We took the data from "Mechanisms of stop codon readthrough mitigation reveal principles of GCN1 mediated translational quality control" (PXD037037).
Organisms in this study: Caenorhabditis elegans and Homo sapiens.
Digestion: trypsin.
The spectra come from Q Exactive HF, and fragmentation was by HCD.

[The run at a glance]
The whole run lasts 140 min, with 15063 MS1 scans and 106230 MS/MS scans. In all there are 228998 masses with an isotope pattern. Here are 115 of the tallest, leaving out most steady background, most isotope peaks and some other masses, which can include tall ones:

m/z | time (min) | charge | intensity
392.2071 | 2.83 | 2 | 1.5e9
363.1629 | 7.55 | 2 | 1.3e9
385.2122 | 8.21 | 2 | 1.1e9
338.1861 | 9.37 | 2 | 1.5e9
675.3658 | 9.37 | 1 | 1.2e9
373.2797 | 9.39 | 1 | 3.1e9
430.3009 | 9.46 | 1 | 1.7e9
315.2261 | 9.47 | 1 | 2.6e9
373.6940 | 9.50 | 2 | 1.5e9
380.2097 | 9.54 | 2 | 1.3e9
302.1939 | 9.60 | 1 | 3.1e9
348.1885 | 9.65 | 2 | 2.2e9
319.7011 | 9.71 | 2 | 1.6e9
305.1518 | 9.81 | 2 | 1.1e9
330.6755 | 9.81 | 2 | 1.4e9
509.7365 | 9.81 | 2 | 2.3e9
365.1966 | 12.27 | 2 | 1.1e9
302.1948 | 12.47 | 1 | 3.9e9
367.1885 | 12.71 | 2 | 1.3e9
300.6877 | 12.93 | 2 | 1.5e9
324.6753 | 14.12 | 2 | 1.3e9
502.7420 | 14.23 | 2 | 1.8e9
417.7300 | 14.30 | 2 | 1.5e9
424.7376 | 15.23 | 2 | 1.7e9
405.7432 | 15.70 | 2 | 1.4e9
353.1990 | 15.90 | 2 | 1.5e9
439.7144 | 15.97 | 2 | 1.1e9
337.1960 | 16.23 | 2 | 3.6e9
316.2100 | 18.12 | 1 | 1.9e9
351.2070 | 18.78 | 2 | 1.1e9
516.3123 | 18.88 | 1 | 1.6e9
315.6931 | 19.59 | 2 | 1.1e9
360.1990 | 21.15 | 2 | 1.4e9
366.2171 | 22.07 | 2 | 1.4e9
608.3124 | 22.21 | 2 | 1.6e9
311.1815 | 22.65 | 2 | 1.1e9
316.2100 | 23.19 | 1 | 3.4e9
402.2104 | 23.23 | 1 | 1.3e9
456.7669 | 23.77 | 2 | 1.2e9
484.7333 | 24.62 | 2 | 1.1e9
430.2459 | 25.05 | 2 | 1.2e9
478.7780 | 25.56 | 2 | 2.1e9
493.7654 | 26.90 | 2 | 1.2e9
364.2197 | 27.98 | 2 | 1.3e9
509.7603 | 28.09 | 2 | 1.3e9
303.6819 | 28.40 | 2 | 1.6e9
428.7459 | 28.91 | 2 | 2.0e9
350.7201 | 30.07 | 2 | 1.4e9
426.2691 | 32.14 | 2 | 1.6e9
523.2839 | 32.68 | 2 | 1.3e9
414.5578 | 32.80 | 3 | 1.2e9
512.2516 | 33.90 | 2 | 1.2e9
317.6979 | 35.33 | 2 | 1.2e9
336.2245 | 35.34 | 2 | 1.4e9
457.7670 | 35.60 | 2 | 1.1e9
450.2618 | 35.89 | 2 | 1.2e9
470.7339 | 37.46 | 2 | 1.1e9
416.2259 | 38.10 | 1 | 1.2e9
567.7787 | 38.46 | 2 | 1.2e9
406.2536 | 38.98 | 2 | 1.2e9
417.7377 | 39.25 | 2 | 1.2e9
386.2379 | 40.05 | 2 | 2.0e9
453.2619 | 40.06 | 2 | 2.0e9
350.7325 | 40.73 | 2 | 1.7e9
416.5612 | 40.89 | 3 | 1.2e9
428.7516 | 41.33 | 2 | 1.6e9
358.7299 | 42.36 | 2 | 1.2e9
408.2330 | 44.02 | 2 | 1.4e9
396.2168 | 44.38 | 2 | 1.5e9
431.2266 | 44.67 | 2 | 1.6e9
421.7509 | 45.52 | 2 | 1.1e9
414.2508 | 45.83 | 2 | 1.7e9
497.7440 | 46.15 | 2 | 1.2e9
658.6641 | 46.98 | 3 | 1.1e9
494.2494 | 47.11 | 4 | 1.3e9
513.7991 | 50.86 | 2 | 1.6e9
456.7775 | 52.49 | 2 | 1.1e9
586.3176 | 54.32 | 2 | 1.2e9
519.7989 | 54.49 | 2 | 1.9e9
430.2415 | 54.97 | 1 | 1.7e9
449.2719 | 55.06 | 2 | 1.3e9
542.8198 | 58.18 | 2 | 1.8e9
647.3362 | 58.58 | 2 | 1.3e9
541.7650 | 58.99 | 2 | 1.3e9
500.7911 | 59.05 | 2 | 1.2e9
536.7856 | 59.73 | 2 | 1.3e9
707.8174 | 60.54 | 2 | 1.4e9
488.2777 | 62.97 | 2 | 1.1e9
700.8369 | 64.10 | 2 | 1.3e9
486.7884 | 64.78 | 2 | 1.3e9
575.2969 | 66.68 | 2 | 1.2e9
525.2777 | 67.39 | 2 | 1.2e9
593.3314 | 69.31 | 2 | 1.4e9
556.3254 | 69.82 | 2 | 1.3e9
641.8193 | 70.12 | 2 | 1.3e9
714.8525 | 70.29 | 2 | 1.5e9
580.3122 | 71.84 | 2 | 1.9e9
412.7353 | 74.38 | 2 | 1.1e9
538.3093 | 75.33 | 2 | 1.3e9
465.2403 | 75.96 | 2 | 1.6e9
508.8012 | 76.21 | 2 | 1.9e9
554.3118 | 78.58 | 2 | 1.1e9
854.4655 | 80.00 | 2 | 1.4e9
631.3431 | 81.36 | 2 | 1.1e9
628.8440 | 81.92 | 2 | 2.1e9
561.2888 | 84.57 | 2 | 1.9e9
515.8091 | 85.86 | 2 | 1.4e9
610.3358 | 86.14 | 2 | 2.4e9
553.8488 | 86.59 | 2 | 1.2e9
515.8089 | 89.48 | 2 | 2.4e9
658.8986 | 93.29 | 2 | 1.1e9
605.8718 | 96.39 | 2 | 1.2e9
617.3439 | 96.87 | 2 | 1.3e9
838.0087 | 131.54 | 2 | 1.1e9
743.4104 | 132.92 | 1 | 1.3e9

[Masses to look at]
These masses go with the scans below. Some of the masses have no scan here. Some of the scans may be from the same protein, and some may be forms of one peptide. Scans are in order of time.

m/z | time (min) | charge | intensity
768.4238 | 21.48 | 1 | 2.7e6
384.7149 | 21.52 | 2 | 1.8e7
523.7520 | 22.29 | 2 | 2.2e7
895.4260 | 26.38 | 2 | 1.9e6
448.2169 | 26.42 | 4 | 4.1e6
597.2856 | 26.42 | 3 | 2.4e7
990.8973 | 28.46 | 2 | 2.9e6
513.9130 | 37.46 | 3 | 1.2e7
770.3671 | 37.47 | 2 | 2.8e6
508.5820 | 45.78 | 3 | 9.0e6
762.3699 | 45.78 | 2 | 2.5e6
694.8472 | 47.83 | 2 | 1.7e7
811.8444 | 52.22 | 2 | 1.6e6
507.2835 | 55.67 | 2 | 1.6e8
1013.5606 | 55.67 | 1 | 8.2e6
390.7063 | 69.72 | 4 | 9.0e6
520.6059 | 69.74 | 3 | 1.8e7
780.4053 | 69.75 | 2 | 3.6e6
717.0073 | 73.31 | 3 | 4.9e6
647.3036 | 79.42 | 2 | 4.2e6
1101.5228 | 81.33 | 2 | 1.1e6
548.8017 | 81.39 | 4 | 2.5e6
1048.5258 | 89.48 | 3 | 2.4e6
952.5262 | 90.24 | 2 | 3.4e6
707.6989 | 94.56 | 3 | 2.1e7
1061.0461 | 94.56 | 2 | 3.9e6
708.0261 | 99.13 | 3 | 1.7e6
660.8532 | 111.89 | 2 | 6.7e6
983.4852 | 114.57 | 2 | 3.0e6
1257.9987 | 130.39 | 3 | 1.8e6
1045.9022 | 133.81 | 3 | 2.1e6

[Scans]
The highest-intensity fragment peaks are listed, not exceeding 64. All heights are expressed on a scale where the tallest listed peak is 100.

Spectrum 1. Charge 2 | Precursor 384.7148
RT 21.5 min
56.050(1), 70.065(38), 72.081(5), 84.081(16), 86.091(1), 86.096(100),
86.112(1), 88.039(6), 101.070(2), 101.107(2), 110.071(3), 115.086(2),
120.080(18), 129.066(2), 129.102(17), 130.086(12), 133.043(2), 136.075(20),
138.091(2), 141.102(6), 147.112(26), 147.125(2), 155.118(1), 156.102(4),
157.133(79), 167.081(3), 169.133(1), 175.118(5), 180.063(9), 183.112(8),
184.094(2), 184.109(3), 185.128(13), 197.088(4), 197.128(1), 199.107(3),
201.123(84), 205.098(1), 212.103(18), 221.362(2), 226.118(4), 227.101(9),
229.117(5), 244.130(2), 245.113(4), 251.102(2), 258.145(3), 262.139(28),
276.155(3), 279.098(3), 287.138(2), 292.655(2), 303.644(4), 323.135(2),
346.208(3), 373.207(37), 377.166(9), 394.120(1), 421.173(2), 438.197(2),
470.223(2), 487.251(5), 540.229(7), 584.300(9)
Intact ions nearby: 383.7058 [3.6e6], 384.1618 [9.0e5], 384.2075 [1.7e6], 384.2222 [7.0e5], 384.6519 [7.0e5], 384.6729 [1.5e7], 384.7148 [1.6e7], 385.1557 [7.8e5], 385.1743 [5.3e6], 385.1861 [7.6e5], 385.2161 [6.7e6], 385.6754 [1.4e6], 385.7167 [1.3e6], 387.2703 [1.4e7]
Ions assigned:
ion	m/z
P immonium	70.065
K-NH3 immonium	84.081
L/I immonium	86.096
K immonium	101.107
y1-H2O	129.102
y1-NH3	130.086
y1	147.112
a2	157.133
internal PN-CO	184.109
b2	185.128
internal PE-CO	199.107
internal PN	212.103
internal PE	227.101
y4(2+)	244.130
y2-H2O	258.145
y2	276.155
y5(2+)	292.655
y3	373.207
internal PNPE	438.197
y4-NH3	470.223
y4	487.251
y5	584.300
ID: ALPNPEK - 98%

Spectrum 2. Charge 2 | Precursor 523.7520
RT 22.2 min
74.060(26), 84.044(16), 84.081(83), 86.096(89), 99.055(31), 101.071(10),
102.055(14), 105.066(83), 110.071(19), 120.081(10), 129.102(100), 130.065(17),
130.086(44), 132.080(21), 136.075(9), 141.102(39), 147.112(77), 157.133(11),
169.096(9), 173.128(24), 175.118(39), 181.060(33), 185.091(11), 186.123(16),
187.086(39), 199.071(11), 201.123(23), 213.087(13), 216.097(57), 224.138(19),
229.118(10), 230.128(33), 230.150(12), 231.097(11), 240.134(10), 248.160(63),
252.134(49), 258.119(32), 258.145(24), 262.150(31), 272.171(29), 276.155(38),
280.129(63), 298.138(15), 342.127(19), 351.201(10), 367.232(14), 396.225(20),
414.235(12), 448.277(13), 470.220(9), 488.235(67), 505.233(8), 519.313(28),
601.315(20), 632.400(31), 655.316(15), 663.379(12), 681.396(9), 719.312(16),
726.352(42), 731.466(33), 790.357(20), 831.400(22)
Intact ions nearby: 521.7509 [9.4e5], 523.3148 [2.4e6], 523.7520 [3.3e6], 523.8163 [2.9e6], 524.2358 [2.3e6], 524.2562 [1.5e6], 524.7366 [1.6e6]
Ions assigned:
ion	m/z
T immonium	74.060
E-H2O immonium	84.044
K-NH3 immonium	84.081
L/I immonium	86.096
Q immonium	101.071
E immonium	102.055
y1-H2O	129.102
y1-NH3	130.086
y1	147.112
b2-NH3	199.071
b2	216.097
y2-H2O	258.145
y2	276.155
internal PDE	342.127
y4-H2O	470.220
y4	488.235
y5	601.315
y7	831.400
ID: SQTELPDEK - 99%

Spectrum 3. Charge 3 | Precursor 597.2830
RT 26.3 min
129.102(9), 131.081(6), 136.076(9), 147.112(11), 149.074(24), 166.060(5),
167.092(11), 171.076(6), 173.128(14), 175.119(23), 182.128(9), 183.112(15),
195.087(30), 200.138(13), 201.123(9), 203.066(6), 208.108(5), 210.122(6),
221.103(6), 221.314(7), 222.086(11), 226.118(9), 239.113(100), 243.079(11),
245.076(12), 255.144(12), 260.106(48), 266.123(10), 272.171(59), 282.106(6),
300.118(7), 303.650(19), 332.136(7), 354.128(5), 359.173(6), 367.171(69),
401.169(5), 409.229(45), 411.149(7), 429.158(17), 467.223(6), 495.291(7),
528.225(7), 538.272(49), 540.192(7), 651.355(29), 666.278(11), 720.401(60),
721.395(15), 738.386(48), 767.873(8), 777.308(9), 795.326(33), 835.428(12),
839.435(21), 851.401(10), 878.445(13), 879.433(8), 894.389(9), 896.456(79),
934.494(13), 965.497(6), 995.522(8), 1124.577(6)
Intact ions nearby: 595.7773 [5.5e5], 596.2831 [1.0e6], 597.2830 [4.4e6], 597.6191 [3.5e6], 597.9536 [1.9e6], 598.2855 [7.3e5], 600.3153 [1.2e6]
Ions assigned:
ion	m/z
internal SI-CO	173.128
y1	175.119
internal SI-H2O	183.112
internal SI	201.123
internal SD	203.066
b2-H2O	221.103
internal QP	226.118
b2	239.113
internal DE	245.076
y2-NH3	255.144
internal HQ	266.123
y2	272.171
internal PSD-H2O	282.106
internal PSD	300.118
b3	367.171
y3	409.229
internal PSDE	429.158
internal SIEH	467.223
internal PSDEV	528.225
y4	538.272
y5	651.355
b6	666.278
y6	738.386
b7-H2O	777.308
b7	795.326
y7	839.435
y8-H2O	878.445
y8-NH3	879.433
b8	894.389
y8	896.456
y9	995.522
y10	1124.577
ID: THQPSDEVGTSIEHPR - 99%

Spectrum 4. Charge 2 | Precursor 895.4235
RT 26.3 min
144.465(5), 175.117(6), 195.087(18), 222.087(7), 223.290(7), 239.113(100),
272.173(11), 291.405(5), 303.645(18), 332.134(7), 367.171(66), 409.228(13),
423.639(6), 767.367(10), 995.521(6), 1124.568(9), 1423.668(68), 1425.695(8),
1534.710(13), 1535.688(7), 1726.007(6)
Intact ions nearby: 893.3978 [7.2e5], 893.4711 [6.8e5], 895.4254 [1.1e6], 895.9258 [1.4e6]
Same neutral mass as scan 3, at another charge and at about the same time. Shared peaks include scan 3's b2, b3, y1, y2, y3, y9 and y10.
Ions assigned:
ion	m/z
y1	175.117
b2	239.113
y2	272.173
b3	367.171
y3	409.228
y14-H2O(2+)	767.367
y9	995.521
y10	1124.568
y13	1423.668
y14-NH3	1534.710
ID: THQPSDEVGTSIEHPR - 90%

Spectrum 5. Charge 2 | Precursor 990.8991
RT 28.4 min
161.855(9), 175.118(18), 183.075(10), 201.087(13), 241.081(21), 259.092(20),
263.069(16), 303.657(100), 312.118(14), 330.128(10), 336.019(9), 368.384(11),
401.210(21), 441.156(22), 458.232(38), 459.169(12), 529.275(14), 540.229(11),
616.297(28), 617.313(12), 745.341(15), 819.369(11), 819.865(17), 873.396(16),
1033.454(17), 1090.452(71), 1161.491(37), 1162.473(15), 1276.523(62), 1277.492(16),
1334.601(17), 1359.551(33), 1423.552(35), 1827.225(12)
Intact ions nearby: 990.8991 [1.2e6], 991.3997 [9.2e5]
Ions assigned:
ion	m/z
y1	175.118
b2-H2O	183.075
b2	201.087
internal EE-H2O	241.081
internal EE	259.092
internal M[+15.9949]D	263.069
b3-H2O	312.118
b3	330.128
y3	401.210
b4-H2O	441.156
y4	458.232
b4	459.169
y5	529.275
b5-H2O	540.229
y6	616.297
y7	745.341
y8	873.396
y9	1033.454
y10	1090.452
y11	1161.491
y12	1276.523
y13-CH4SO	1359.551
y13	1423.552
ID: EAEEVM[+15.9949]DAGC[+57.0215]QESAGPER - 99%

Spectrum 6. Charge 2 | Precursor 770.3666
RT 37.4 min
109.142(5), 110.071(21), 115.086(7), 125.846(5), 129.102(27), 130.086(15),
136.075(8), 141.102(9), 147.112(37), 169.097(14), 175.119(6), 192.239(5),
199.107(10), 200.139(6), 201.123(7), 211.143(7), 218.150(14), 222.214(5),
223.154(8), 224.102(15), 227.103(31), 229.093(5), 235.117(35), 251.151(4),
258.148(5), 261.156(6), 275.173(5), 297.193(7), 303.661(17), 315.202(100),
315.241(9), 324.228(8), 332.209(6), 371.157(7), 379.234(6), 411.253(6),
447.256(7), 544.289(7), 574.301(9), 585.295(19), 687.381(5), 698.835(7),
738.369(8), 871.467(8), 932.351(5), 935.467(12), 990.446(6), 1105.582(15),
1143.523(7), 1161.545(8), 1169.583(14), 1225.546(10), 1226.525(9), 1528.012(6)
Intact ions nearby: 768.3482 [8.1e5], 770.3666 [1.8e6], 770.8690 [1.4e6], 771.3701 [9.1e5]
Ions assigned:
ion	m/z
H immonium	110.071
y1-H2O	129.102
y1-NH3	130.086
internal PA-CO	141.102
y1	147.112
internal PA	169.097
internal PE-CO	199.107
y2-H2O	200.139
y2-NH3	201.123
y2	218.150
b3-H2O	224.102
internal PE	227.103
internal PH	235.117
y3-H2O	297.193
y3	315.202
b4	371.157
y5	574.301
y10(2+)	585.295
y6	687.381
p-CH4SO(2+)	738.369
y8-CH4SO	871.467
y8	935.467
y10-CH4SO	1105.582
y10	1169.583
b11	1225.546
ID: GSPEPHTM[+15.9949]IC[+57.0215]VPAK - 99%

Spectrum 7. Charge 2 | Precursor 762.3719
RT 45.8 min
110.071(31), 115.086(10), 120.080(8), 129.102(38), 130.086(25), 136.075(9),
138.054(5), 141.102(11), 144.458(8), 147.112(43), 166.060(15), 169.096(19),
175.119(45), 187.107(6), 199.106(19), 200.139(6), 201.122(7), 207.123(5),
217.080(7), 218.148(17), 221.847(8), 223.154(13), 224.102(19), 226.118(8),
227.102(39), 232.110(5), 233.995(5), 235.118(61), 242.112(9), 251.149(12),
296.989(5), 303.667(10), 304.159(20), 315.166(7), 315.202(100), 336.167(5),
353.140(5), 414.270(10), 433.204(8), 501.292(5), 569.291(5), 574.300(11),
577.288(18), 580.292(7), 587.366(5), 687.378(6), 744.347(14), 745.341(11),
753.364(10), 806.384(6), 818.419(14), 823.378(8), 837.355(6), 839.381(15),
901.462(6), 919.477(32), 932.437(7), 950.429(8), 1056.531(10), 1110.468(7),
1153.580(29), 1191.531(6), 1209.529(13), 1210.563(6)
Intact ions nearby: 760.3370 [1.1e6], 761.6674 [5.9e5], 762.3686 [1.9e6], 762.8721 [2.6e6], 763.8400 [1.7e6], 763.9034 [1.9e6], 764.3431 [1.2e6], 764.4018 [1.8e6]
Compared with scan 6, the neutral mass is about 15.99 Da lighter. Recurring here: scan 6's y1, y2, y3, y5 and y6. Moved by the same mass, divided by the ion's charge: that scan's y8 to 919.477, y10 to 1153.580, y10(2+) to 577.288.
Ions assigned:
ion	m/z
H immonium	110.071
y1-H2O	129.102
y1-NH3	130.086
internal PA-CO	141.102
y1	147.112
internal PA	169.096
internal PE-CO	199.106
y2-H2O	200.139
y2-NH3	201.122
internal PH-CO	207.123
y2	218.148
b3-H2O	224.102
internal PE	227.102
internal PH	235.118
b3	242.112
y3	315.202
internal PHT	336.167
b4-H2O	353.140
y4	414.270
y5	574.300
y10(2+)	577.288
internal PHTMI	580.292
y6	687.378
p-H2O(2+)	753.364
y7	818.419
b8	837.355
y8-H2O	901.462
y8	919.477
b9-H2O	932.437
b9	950.429
y9	1056.531
b10	1110.468
y10	1153.580
b11-H2O	1191.531
b11	1209.529
ID: GSPEPHTMIC[+57.0215]VPAK - 99%

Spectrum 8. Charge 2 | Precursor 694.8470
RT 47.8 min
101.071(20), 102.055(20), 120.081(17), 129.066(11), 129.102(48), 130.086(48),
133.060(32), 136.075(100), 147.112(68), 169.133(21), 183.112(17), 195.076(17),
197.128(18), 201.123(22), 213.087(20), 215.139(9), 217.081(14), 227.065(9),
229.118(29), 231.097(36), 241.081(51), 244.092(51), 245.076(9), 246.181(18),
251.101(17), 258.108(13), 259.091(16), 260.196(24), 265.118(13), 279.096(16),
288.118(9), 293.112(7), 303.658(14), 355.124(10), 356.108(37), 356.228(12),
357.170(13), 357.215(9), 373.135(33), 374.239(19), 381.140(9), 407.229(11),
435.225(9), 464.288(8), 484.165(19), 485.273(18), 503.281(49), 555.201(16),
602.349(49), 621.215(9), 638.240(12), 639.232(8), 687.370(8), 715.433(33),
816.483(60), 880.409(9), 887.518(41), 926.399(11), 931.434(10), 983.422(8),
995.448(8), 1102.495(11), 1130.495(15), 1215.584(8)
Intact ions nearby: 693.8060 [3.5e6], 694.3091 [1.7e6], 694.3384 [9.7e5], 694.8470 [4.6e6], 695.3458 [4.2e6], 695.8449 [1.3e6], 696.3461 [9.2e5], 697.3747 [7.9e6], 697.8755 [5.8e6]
Ions assigned:
ion	m/z
Q immonium	101.071
a1	102.055
y1-H2O	129.102
y1-NH3	130.086
y1	147.112
internal TL-H2O	197.128
internal VE-CO	201.123
internal TL	215.139
internal ED-CO	217.081
internal ED-H2O	227.065
internal VE	229.118
a2	231.097
b2-H2O	241.081
internal DQ	244.092
internal ED	245.076
y2	246.181
internal EQ	258.108
b2	259.091
internal EDQ-H2O	355.124
b3-H2O	356.108
y3-H2O	356.228
y3-NH3	357.215
internal EDQ	373.135
y3	374.239
b4-H2O	484.165
y4-H2O	485.273
y4	503.281
b5-H2O	555.201
y5	602.349
y6	715.433
y7	816.483
y8	887.518
ID: EEDQATLVEQVK - 99%

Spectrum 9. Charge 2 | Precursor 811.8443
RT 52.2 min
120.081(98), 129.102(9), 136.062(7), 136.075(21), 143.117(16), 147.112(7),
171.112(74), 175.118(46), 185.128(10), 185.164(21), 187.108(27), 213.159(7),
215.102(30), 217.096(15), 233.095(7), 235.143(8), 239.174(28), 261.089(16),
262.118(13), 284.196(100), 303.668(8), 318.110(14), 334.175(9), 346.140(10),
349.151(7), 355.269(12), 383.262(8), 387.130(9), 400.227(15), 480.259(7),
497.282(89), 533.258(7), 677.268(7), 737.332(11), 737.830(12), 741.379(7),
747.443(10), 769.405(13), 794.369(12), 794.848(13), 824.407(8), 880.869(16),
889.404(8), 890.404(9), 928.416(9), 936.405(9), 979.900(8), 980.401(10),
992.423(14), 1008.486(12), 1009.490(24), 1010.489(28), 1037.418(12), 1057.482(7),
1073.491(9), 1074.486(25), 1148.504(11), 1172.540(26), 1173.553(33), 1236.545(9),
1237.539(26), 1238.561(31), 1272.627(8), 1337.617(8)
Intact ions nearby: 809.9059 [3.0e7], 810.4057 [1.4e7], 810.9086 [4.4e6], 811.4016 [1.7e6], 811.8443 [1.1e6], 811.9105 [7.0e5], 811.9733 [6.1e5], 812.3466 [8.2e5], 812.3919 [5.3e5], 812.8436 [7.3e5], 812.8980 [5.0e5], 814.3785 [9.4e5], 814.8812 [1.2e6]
Ions assigned:
ion	m/z
y1-H2O	129.102
y1	147.112
a2	187.108
b2	215.102
b3	346.140
y5	677.268
b9-H2O	928.416
y8	992.423
y10	1148.504
ID: DVMEGVTVDDHMM[+15.9949]K - 45% or DVMEGVTVDDHM[+15.9949]MK - 45%
Same sequence; the site is what is uncertain.

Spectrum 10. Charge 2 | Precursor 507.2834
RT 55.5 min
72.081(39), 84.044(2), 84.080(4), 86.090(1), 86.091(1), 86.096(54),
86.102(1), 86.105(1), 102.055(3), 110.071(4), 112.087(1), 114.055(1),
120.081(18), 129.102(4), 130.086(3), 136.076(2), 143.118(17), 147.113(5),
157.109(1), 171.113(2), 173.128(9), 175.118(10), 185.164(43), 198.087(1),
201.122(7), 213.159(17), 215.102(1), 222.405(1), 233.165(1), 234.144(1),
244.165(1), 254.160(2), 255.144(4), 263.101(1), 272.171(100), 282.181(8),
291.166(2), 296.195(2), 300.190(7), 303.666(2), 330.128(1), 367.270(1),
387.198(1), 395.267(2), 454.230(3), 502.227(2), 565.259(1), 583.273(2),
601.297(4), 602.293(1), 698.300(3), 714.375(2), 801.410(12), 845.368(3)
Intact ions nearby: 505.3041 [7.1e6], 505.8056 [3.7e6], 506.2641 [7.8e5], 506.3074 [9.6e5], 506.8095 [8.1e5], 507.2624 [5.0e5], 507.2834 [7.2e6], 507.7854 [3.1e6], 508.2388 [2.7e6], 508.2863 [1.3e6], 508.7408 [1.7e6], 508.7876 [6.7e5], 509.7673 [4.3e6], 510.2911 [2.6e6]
Ions assigned:
ion	m/z
V immonium	72.081
L/I immonium	86.096
R-NH3 immonium	112.087
y1-H2O	157.109
internal LS-CO	173.128
y1	175.118
a2	185.164
internal LS	201.122
b2	213.159
internal VD	215.102
y2-H2O	254.160
y2-NH3	255.144
y2	272.171
b3-H2O	282.181
b3	300.190
internal VDD	330.128
y3	387.198
b4-H2O	395.267
y4	502.227
y5	601.297
y6	714.375
y7	801.410
ID: VLSLVDDPR - 99%
Probable second peptide in the scan: GLFDEYGSK, charge 2, m/z 508.24; its peaks: y1 147.113, b2 171.113, y2 234.144, y3 291.166, y4 454.230, y5 583.273, y6 698.300, y7 845.368

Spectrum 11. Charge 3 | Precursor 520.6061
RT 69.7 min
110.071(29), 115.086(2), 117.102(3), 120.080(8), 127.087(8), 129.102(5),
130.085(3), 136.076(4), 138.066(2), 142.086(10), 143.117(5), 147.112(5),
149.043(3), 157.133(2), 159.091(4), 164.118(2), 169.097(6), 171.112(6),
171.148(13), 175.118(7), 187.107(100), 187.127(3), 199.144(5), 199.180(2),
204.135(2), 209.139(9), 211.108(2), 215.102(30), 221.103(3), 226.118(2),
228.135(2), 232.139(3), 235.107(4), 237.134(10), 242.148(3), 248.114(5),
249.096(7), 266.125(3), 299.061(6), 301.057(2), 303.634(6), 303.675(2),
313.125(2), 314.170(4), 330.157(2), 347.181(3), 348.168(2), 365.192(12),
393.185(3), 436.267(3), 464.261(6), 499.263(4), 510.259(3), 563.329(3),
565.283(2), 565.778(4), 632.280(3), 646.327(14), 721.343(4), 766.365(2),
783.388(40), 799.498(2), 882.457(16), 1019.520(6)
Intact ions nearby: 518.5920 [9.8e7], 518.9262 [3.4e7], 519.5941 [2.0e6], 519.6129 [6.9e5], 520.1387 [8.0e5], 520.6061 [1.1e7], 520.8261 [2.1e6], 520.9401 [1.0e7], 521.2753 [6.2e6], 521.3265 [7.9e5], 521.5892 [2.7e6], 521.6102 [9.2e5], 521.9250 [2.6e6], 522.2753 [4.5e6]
Ions assigned:
ion	m/z
H immonium	110.071
F immonium	120.080
internal GL-CO	143.117
internal GL	171.112
internal VV-CO	171.148
y1	175.118
a2	187.107
internal VV	199.144
internal HV-CO	209.139
b2	215.102
internal VQ	228.135
y2	232.139
internal HV	237.134
internal QH	266.125
b3	314.170
internal VQH	365.192
internal VVQH	464.261
y5	499.263
y9(2+)	510.259
y10-H2O(2+)	565.283
y10-NH3(2+)	565.778
y6	646.327
y7-NH3	766.365
y7	783.388
y8	882.457
y9	1019.520
ID: DVVVQHVHFD[-18.0106]GLGR - 85%

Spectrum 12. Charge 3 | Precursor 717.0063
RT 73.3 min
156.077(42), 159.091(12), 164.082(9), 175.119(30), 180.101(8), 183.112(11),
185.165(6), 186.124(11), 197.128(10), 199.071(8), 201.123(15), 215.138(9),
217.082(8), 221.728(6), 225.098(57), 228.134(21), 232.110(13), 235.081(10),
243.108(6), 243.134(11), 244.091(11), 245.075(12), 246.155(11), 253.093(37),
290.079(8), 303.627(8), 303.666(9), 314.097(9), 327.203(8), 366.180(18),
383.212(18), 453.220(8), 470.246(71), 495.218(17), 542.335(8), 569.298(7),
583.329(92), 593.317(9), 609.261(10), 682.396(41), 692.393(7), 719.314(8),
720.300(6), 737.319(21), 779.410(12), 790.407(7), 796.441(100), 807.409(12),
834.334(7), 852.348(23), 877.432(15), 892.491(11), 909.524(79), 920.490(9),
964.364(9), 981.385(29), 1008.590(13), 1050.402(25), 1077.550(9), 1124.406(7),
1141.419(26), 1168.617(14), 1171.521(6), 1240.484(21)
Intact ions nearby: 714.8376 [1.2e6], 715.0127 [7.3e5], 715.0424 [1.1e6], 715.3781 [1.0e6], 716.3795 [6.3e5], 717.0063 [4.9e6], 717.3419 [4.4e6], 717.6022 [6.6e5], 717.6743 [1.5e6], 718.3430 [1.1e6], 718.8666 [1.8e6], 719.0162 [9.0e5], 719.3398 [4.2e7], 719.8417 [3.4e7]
Ions assigned:
ion	m/z
y1	175.119
internal IS-H2O	183.112
internal IS	201.123
internal IE-CO	215.138
internal DE-CO	217.082
a2	225.098
internal LN	228.134
b2-H2O	235.081
internal NQ	243.108
internal IE	243.134
internal EN	244.091
internal DE	245.075
y2	246.155
b2	253.093
internal EC[+57.0215]	290.079
internal VLN	327.203
b3	366.180
y3	383.212
y4-NH3	453.220
y4	470.246
b4	495.218
y5	583.329
b5	609.261
y6	682.396
b6-H2O	719.314
b6-NH3	720.300
b6	737.319
y7-NH3	779.410
y7	796.441
b7-H2O	834.334
b7	852.348
y8-NH3	892.491
y8	909.524
b8-NH3	964.364
b8	981.385
y9	1008.590
b9	1141.419
y10	1168.617
b10	1240.484
ID: N[+0.9840]HIENQDEC[+57.0215]VLNVISHAR - 98%

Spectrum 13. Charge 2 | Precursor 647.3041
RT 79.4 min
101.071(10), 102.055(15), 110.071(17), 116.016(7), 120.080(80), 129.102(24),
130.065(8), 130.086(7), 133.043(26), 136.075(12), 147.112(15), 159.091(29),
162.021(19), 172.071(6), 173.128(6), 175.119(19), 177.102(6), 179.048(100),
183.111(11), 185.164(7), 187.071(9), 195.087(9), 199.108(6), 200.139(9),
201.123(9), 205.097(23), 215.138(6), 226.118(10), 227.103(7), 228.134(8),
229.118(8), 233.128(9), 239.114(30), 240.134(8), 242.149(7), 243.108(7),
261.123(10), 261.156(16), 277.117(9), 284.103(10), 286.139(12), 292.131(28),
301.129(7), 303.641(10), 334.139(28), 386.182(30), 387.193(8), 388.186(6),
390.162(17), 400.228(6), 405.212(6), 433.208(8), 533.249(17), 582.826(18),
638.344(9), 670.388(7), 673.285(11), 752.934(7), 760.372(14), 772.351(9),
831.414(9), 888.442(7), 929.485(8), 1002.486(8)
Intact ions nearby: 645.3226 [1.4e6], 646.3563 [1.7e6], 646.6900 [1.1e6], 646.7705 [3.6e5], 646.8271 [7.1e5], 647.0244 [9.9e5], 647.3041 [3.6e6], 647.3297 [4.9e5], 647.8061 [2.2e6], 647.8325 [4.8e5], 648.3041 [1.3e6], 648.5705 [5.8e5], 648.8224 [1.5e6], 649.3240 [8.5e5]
Ions assigned:
ion	m/z
H immonium	110.071
F immonium	120.080
C(cam) immonium	133.043
y1	179.048
b2	239.114
internal NAG	243.108
y2	292.131
b3	386.182
b4	533.249
b6	760.372
b7	831.414
b8	888.442
b9	1002.486
ID: THFFLNAGNLC[+57.0215] - 99%

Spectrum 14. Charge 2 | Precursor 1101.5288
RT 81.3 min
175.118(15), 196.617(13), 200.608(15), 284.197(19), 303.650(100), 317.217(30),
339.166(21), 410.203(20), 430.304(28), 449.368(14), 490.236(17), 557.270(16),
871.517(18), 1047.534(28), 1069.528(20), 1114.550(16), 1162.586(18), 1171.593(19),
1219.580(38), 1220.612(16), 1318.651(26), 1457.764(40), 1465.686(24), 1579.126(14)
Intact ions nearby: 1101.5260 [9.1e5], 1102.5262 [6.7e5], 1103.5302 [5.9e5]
Ions assigned:
ion	m/z
y3	317.217
y4	430.304
y10	1047.534
y11	1162.586
y12	1219.580
y13	1318.651
y14	1465.686
ID: LTGSYNTM[+15.9949]VGN[+0.9840]NEGSMVLGLK - 80% or LTGSYNTM[+15.9949]VGNN[+0.9840]EGSMVLGLK - 5%
Same sequence; the site is what is uncertain.

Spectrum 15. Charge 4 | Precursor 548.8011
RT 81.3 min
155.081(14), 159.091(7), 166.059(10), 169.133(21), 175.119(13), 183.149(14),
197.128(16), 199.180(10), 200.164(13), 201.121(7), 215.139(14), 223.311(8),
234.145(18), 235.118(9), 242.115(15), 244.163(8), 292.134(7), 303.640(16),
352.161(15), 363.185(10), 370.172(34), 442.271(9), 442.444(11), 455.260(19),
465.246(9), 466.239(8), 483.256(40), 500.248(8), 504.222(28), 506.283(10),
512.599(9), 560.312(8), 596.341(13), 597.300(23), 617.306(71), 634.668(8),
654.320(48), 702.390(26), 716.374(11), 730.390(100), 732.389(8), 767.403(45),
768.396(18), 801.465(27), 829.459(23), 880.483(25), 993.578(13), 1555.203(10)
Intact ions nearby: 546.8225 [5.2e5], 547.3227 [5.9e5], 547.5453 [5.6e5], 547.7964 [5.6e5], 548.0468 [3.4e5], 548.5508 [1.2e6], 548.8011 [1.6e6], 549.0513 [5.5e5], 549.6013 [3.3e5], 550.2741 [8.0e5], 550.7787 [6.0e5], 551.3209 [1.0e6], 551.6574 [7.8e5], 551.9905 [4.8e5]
Ions assigned:
ion	m/z
internal PG	155.081
internal VP-CO	169.133
internal VP	197.128
y2	234.145
internal PH	235.118
y4-NH3(2+)	242.115
y3	363.185
internal PGSQ	370.172
internal PGSQL	483.256
y4	500.248
b4	504.222
internal PGSQLI	596.341
y5	597.300
b5	617.306
y6	654.320
b6	730.390
y7	767.403
a7	801.465
b7	829.459
y8	880.483
y9	993.578
ID: MRSELLVPGSQLILGPHESK at M+1 - 98%

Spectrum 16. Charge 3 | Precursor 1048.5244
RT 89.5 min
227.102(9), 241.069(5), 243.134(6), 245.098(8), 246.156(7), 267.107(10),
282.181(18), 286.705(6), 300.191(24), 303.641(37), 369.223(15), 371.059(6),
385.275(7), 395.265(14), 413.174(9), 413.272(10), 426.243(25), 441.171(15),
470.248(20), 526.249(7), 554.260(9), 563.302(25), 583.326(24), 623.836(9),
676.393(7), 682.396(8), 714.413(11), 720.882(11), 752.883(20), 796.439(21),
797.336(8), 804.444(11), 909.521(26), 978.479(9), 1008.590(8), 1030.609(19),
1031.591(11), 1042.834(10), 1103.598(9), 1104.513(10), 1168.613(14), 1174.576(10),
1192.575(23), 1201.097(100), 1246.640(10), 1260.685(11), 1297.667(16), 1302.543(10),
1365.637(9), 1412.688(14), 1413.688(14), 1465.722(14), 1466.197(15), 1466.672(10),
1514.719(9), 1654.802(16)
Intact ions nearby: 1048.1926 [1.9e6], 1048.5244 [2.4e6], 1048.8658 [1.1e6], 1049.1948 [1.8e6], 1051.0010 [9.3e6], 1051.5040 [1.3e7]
Ions assigned:
ion	m/z
internal IE	243.134
y2	246.156
b3-H2O	282.181
b3	300.191
b4-H2O	395.265
b4	413.272
y4	470.248
y5	583.326
b11(2+)	623.836
y6	682.396
y7	796.439
y8	909.521
y9	1008.590
y10	1168.613
y20-NH3(2+)	1192.575
y20(2+)	1201.097
b11	1246.640
y11	1297.667
y23(2+)	1365.637
y12	1412.688
y24-NH3(2+)	1413.688
y25(2+)	1465.722
y14	1654.802
ID: VLSLVDDPRNHIENQDEC[+57.0215]VLNVISHAR at M+1 - 99%

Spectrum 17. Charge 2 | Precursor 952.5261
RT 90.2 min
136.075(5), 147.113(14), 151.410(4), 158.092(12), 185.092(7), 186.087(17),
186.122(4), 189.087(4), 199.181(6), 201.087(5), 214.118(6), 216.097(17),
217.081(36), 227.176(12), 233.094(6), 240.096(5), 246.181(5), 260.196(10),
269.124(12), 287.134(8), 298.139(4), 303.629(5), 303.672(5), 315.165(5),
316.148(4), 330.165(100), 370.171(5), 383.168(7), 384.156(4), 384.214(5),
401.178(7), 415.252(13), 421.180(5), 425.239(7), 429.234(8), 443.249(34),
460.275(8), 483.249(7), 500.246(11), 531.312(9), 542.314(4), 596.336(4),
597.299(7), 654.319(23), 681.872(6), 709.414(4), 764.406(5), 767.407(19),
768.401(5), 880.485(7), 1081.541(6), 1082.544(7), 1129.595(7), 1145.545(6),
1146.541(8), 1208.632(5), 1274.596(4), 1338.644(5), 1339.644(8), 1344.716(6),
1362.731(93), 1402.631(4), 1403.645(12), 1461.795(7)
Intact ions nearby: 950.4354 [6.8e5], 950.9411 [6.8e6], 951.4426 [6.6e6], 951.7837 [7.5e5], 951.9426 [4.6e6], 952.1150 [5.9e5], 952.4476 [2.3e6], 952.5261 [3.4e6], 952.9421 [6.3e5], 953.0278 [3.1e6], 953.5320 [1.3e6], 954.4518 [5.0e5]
Ions assigned:
ion	m/z
y1	147.113
a2	189.087
internal LL-CO	199.181
internal SQ	216.097
b2	217.081
internal LL	227.176
b3	330.165
internal PGSQ	370.171
a4	415.252
internal GPHE	421.180
b4-H2O	425.239
b4	443.249
y4	500.246
b5	542.314
internal PGSQLI	596.336
y5	597.299
y6	654.319
y13(2+)	681.872
y7	767.407
y8	880.485
y13-H2O	1344.716
y13	1362.731
y14	1461.795
ID: SELLVPGSQLILGPHESK - 99%

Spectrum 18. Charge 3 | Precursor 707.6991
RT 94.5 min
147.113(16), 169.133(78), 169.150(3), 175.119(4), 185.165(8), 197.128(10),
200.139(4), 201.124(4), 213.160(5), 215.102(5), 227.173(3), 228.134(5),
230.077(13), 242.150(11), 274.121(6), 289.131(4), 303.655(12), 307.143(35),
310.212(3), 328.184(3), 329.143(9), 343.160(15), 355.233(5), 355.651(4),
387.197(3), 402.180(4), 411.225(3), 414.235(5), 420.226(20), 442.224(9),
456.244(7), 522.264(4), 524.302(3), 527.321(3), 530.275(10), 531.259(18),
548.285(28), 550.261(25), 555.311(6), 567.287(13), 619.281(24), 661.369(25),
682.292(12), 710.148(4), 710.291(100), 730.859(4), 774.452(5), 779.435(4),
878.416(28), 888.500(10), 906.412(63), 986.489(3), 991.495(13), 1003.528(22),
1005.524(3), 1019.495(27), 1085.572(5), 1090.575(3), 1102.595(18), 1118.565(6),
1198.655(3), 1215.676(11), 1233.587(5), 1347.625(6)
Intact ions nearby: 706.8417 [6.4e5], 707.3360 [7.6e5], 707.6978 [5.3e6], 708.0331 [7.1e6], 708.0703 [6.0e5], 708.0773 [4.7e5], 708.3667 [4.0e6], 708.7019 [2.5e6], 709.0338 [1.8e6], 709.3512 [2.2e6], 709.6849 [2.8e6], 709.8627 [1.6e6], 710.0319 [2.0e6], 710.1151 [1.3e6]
Ions assigned:
ion	m/z
y1	147.113
internal PV-CO	169.133
internal VI-CO	185.165
internal PV	197.128
internal NL-CO	200.139
internal VI	213.160
internal VD	215.102
internal LI	227.173
internal NL	228.134
internal DN	230.077
internal IQ	242.150
internal LC[+57.0215]	274.121
y2-H2O	289.131
y2	307.143
internal PVI	310.212
internal IVD	328.184
internal VDN	329.143
internal DNL	343.160
internal LIQ	355.233
b5(2+)	355.651
b3	387.197
internal QLC[+57.0215]	402.180
y3	420.226
internal DNLI	456.244
a4	522.264
y4-H2O	530.275
y4-NH3	531.259
y4	548.285
b4	550.261
y5	661.369
a5	682.292
b5	710.291
b12(2+)	730.859
y6	774.452
a7	878.416
y7	888.500
b7	906.412
y8-NH3	986.489
a8	991.495
y8	1003.528
b8	1019.495
y9-NH3	1085.572
a9	1090.575
y9	1102.595
b9	1118.565
y10-NH3	1198.655
y10	1215.676
b10	1233.587
b11	1347.625
ID: RETYC[+57.0215]PVIVDNLIQLC[+57.0215]K - 99%

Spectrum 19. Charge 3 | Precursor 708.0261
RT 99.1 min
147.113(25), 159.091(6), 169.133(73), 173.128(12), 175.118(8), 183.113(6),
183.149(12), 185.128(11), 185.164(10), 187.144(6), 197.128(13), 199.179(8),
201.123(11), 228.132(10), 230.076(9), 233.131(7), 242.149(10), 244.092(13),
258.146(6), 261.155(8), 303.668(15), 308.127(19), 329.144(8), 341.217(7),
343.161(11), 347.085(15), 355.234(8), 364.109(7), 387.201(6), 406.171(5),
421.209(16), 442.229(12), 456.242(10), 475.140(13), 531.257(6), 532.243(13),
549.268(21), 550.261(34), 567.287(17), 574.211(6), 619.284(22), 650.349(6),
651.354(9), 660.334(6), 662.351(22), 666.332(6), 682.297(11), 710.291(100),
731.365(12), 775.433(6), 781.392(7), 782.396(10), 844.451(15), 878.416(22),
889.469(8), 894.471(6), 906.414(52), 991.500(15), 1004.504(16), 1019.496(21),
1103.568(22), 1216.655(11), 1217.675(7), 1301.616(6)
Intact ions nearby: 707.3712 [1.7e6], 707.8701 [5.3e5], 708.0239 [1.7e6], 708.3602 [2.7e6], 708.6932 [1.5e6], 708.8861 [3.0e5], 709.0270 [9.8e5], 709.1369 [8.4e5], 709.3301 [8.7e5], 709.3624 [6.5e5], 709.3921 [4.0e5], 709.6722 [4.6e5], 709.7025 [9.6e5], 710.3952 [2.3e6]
Against scan 18, the neutral mass is about 0.98 Da heavier. Shared peaks include that scan's b3, b4, b5, b7, b8 and y1. Shifted by that mass: that scan's y4 to 549.268, y5 to 662.351, y6 to 775.433, y7 to 889.469, y8 to 1004.504.
Ions assigned:
ion	m/z
y1	147.113
internal VDN	329.144
internal NLI	341.217
internal DNL	343.161
b3	387.201
internal IVDN	442.229
internal DNLI	456.242
y4-H2O	531.257
b4-H2O	532.243
y4	549.268
b4	550.261
y5	662.351
a5	682.297
b5	710.291
y6	775.433
a7	878.416
y7	889.469
b7	906.414
a8	991.500
y8	1004.504
b8	1019.496
y9	1103.568
y10	1216.655
ID: RETYC[+57.0215]PVIVDNLIQ[+0.9840]LC[+57.0215]K - 65%

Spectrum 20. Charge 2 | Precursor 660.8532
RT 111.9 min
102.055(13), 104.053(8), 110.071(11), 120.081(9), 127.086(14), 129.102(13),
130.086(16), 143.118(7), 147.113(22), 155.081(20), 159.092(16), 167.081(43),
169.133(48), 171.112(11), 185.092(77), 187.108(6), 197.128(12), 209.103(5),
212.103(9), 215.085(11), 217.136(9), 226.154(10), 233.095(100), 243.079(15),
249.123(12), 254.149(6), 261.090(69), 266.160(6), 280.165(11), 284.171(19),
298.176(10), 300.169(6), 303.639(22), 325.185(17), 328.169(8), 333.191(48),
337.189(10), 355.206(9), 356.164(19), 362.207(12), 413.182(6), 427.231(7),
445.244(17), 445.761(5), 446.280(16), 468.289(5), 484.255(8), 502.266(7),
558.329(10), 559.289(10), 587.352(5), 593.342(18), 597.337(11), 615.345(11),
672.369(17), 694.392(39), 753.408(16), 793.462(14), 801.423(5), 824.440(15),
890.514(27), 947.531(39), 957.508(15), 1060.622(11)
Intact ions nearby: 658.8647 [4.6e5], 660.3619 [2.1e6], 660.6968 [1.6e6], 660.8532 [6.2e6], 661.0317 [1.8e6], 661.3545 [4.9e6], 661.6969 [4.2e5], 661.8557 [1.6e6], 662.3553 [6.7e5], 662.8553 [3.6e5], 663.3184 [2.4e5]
Ions assigned:
ion	m/z
a1	102.055
M immonium	104.053
F immonium	120.081
internal GP-CO	127.086
y1-H2O	129.102
y1-NH3	130.086
internal LG-CO	143.118
y1	147.113
internal GP	155.081
W immonium	159.092
internal PV-CO	169.133
internal LG	171.112
internal PV	197.128
a2	233.095
b2-H2O	243.079
internal TF	249.123
internal GPV	254.149
b2	261.090
internal PVT-H2O	280.165
internal PVT	298.176
internal IW	300.169
y2	333.191
b3-H2O	356.164
internal TFI	362.207
b4-H2O	413.182
internal PVTF	445.244
y7(2+)	445.761
y3	446.280
internal PVTFI	558.329
y4	593.342
y5	694.392
y6	793.462
y7	890.514
y8	947.531
y9	1060.622
ID: EMLGPVTFIWK - 99%
Probable second peptide in the scan: IPNIYAIGDVVAGPMLAHK, charge 3, m/z 660.36; its peaks: y2 284.171, b3 325.185, y3 355.206, y4 468.289, b6 672.369, y7 753.408, y8 824.440, b9 957.508

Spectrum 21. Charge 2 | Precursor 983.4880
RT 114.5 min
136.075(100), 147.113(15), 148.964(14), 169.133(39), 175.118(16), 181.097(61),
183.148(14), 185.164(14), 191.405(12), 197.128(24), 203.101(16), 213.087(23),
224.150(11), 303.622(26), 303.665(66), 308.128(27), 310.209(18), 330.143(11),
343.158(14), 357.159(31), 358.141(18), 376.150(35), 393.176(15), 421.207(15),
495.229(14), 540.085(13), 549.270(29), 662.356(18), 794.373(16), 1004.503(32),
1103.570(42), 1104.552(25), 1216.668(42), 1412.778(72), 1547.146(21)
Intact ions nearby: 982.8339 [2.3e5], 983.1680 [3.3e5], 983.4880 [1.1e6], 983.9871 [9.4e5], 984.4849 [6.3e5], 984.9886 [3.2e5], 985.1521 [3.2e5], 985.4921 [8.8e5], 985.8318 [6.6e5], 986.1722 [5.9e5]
Ions assigned:
ion	m/z
Y immonium	136.075
y1	147.113
internal PV-CO	169.133
internal PV	197.128
a2	203.101
b2-H2O	213.087
internal DNL	343.158
internal C[+57.0215]PV	357.159
b3-H2O	376.150
y4	549.270
y5	662.356
y8	1004.503
y9	1103.570
y10	1216.668
y12	1412.778
ID: ETYC[+57.0215]PVIVDNLIQ[+0.9840]LC[+57.0215]K - 60%

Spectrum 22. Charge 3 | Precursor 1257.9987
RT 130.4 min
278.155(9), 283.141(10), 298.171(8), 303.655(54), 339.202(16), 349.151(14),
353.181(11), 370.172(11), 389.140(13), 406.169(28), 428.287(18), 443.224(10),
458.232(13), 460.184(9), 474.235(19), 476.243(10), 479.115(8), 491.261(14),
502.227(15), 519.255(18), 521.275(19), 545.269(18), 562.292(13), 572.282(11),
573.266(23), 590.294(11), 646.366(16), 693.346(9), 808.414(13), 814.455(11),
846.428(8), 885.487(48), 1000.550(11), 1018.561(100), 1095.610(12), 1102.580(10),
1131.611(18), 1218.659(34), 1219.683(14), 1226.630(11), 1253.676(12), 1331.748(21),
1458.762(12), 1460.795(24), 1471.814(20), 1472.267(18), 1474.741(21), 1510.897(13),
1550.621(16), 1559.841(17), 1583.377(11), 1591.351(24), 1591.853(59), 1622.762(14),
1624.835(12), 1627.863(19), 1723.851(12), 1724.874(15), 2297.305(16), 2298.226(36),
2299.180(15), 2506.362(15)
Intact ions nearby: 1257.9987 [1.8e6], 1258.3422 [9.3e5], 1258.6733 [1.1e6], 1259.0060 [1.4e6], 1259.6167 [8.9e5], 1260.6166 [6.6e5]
Ions assigned:
ion	m/z
y2	278.155
internal PLQ	339.202
b3	349.151
b4-NH3	389.140
b4	406.169
a5	491.261
b5-NH3	502.227
b5	519.255
y5	521.275
b6-H2O	572.282
b6-NH3	573.266
b6	590.294
internal PLQVHA	646.366
y8	808.414
y10-H2O	1000.550
y10	1018.561
y12	1218.659
y24(2+)	1253.676
y13	1331.748
y14	1460.795
y28(2+)	1472.267
y15	1559.841
y31-NH3(2+)	1583.377
y31(2+)	1591.853
y22	2298.226
y24	2506.362
ID: NSFGLAPAAPLQVHAPLSPN[+0.9840]QTVEISLPLSTVGSVMK - 60% or NSFGLAPAAPLQVHAPLSPNQ[+0.9840]TVEISLPLSTVGSVMK - 25%
Same sequence; the site is what is uncertain.

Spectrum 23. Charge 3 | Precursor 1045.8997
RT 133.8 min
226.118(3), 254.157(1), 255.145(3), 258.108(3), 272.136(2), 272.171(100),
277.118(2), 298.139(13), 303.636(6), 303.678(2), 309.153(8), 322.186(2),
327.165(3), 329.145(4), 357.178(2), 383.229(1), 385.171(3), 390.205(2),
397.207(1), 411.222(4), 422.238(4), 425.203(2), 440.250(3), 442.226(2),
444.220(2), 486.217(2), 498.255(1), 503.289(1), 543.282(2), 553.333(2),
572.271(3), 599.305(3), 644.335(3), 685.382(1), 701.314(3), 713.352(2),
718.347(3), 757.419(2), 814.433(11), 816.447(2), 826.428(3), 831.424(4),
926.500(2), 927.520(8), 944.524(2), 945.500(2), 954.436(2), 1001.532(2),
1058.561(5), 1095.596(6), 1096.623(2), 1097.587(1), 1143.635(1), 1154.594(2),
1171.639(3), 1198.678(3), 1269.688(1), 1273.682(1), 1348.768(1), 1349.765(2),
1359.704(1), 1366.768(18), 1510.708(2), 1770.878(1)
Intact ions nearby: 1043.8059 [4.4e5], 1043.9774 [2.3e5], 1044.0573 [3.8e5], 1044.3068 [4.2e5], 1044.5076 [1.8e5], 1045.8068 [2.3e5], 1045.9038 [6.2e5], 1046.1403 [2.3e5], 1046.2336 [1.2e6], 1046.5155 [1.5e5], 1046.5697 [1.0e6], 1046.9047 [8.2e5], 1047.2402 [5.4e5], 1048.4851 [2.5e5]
Ions assigned:
ion	m/z
internal PAG	226.118
y2-NH3	255.145
b2	258.108
y2	272.171
internal FE	277.118
internal PAE	298.139
internal PAGT	327.165
b3	329.145
internal TSPA	357.178
internal SPAE	385.171
internal IFE	390.205
internal PAEI	411.222
b4-NH3	425.203
internal PAGTI	440.250
b4	442.226
y4	444.220
internal IFEL	503.289
y5	543.282
internal PAGTIL	553.333
b5-NH3	572.271
y6	644.335
b6-NH3	701.314
b6	718.347
y7	757.419
y8	814.433
b7	831.424
b8-H2O	926.500
y9	927.520
b8	944.524
b9	1001.532
b10	1058.561
a11	1143.635
b11-NH3	1154.594
b11	1171.639
y12	1198.678
y14-H2O	1348.768
y14-H2O M+1	1349.765
b13	1359.704
y14	1366.768
ID: QEAIFELLGGITSPAEIPAGTILGLTVGDPR - 99%

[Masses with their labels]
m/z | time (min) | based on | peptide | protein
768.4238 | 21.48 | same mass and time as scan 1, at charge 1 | ALPNPEK | POP1 (or a close relative)
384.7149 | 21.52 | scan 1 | ALPNPEK | POP1 (or a close relative)
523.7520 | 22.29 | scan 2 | SQTELPDEK | POP1
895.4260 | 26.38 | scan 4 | THQPSDEVGTSIEHPR | POP1
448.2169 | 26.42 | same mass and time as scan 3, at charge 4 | THQPSDEVGTSIEHPR | POP1
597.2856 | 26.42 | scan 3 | THQPSDEVGTSIEHPR | POP1
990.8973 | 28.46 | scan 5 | EAEEVM[+15.9949]DAGC[+57.0215]QESAGPER | POP1
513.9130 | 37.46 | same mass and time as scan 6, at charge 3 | GSPEPHTM[+15.9949]IC[+57.0215]VPAK | POP1
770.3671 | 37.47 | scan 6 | GSPEPHTM[+15.9949]IC[+57.0215]VPAK | POP1
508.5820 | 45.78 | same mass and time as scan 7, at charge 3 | GSPEPHTMIC[+57.0215]VPAK | POP1
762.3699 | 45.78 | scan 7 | GSPEPHTMIC[+57.0215]VPAK | POP1
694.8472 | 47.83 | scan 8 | EEDQATLVEQVK | RSRC1
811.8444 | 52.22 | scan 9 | DVMEGVTVDDHMM[+15.9949]K (site uncertain) | ZNF326
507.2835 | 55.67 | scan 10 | VLSLVDDPR | MRPL37
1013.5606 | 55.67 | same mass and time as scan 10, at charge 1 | VLSLVDDPR | MRPL37
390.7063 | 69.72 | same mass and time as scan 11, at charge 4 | DVVVQHVHFD[-18.0106]GLGR | SAMM50
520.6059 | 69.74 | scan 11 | DVVVQHVHFD[-18.0106]GLGR | SAMM50
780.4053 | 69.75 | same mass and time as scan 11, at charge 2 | DVVVQHVHFD[-18.0106]GLGR | SAMM50
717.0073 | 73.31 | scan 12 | N[+0.9840]HIENQDEC[+57.0215]VLNVISHAR | MRPL37
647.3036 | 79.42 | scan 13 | THFFLNAGNLC[+57.0215] | SAMM50
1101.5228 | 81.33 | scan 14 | LTGSYNTM[+15.9949]VGN[+0.9840]NEGSMVLGLK (site uncertain) | SAMM50
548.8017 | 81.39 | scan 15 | MRSELLVPGSQLILGPHESK at M+1 | POP1
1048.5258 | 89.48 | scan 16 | VLSLVDDPRNHIENQDEC[+57.0215]VLNVISHAR at M+1 | MRPL37
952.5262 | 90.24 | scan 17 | SELLVPGSQLILGPHESK | POP1
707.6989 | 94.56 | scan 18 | RETYC[+57.0215]PVIVDNLIQLC[+57.0215]K | MRPL37
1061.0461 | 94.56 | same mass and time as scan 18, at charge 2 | RETYC[+57.0215]PVIVDNLIQLC[+57.0215]K | MRPL37
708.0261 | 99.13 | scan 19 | RETYC[+57.0215]PVIVDNLIQ[+0.9840]LC[+57.0215]K (uncertain) | MRPL37, if the peptide is right
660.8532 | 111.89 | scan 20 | EMLGPVTFIWK | POP1
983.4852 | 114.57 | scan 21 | ETYC[+57.0215]PVIVDNLIQ[+0.9840]LC[+57.0215]K (uncertain) | MRPL37, if the peptide is right
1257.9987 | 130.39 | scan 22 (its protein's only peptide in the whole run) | NSFGLAPAAPLQVHAPLSPN[+0.9840]QTVEISLPLSTVGSVMK (site uncertain) | AP1B1 (rests on one peptide)
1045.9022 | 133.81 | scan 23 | QEAIFELLGGITSPAEIPAGTILGLTVGDPR | POP1

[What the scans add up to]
- Scans 1, 2, 3, 4, 5, 6, 7, 15, 17, 20 and 23: 9 peptides of Ribonucleases P/MRP protein subunit POP1 (POP1, Q99575, Homo sapiens). These scans cover residues 303-313, 371-379, 483-513, 523-529, 575-594, 752-785 and 867-880 of its 1024 residues. 1 of the peptides could also come from a close relative.
- Scans 10, 12, 16 and 18: 4 peptides of Large ribosomal subunit protein mL37 (MRPL37, Q9BZE1, Homo sapiens). These scans cover residues 136-162 and 173-189 of its 423 residues. Scans 19 and 21 may belong here too.
- Scans 11, 13 and 14: 3 peptides of Sorting and assembly machinery component 50 homolog (SAMM50, Q9Y512, Homo sapiens). These scans cover residues 44-57, 128-148 and 393-403 of its 469 residues.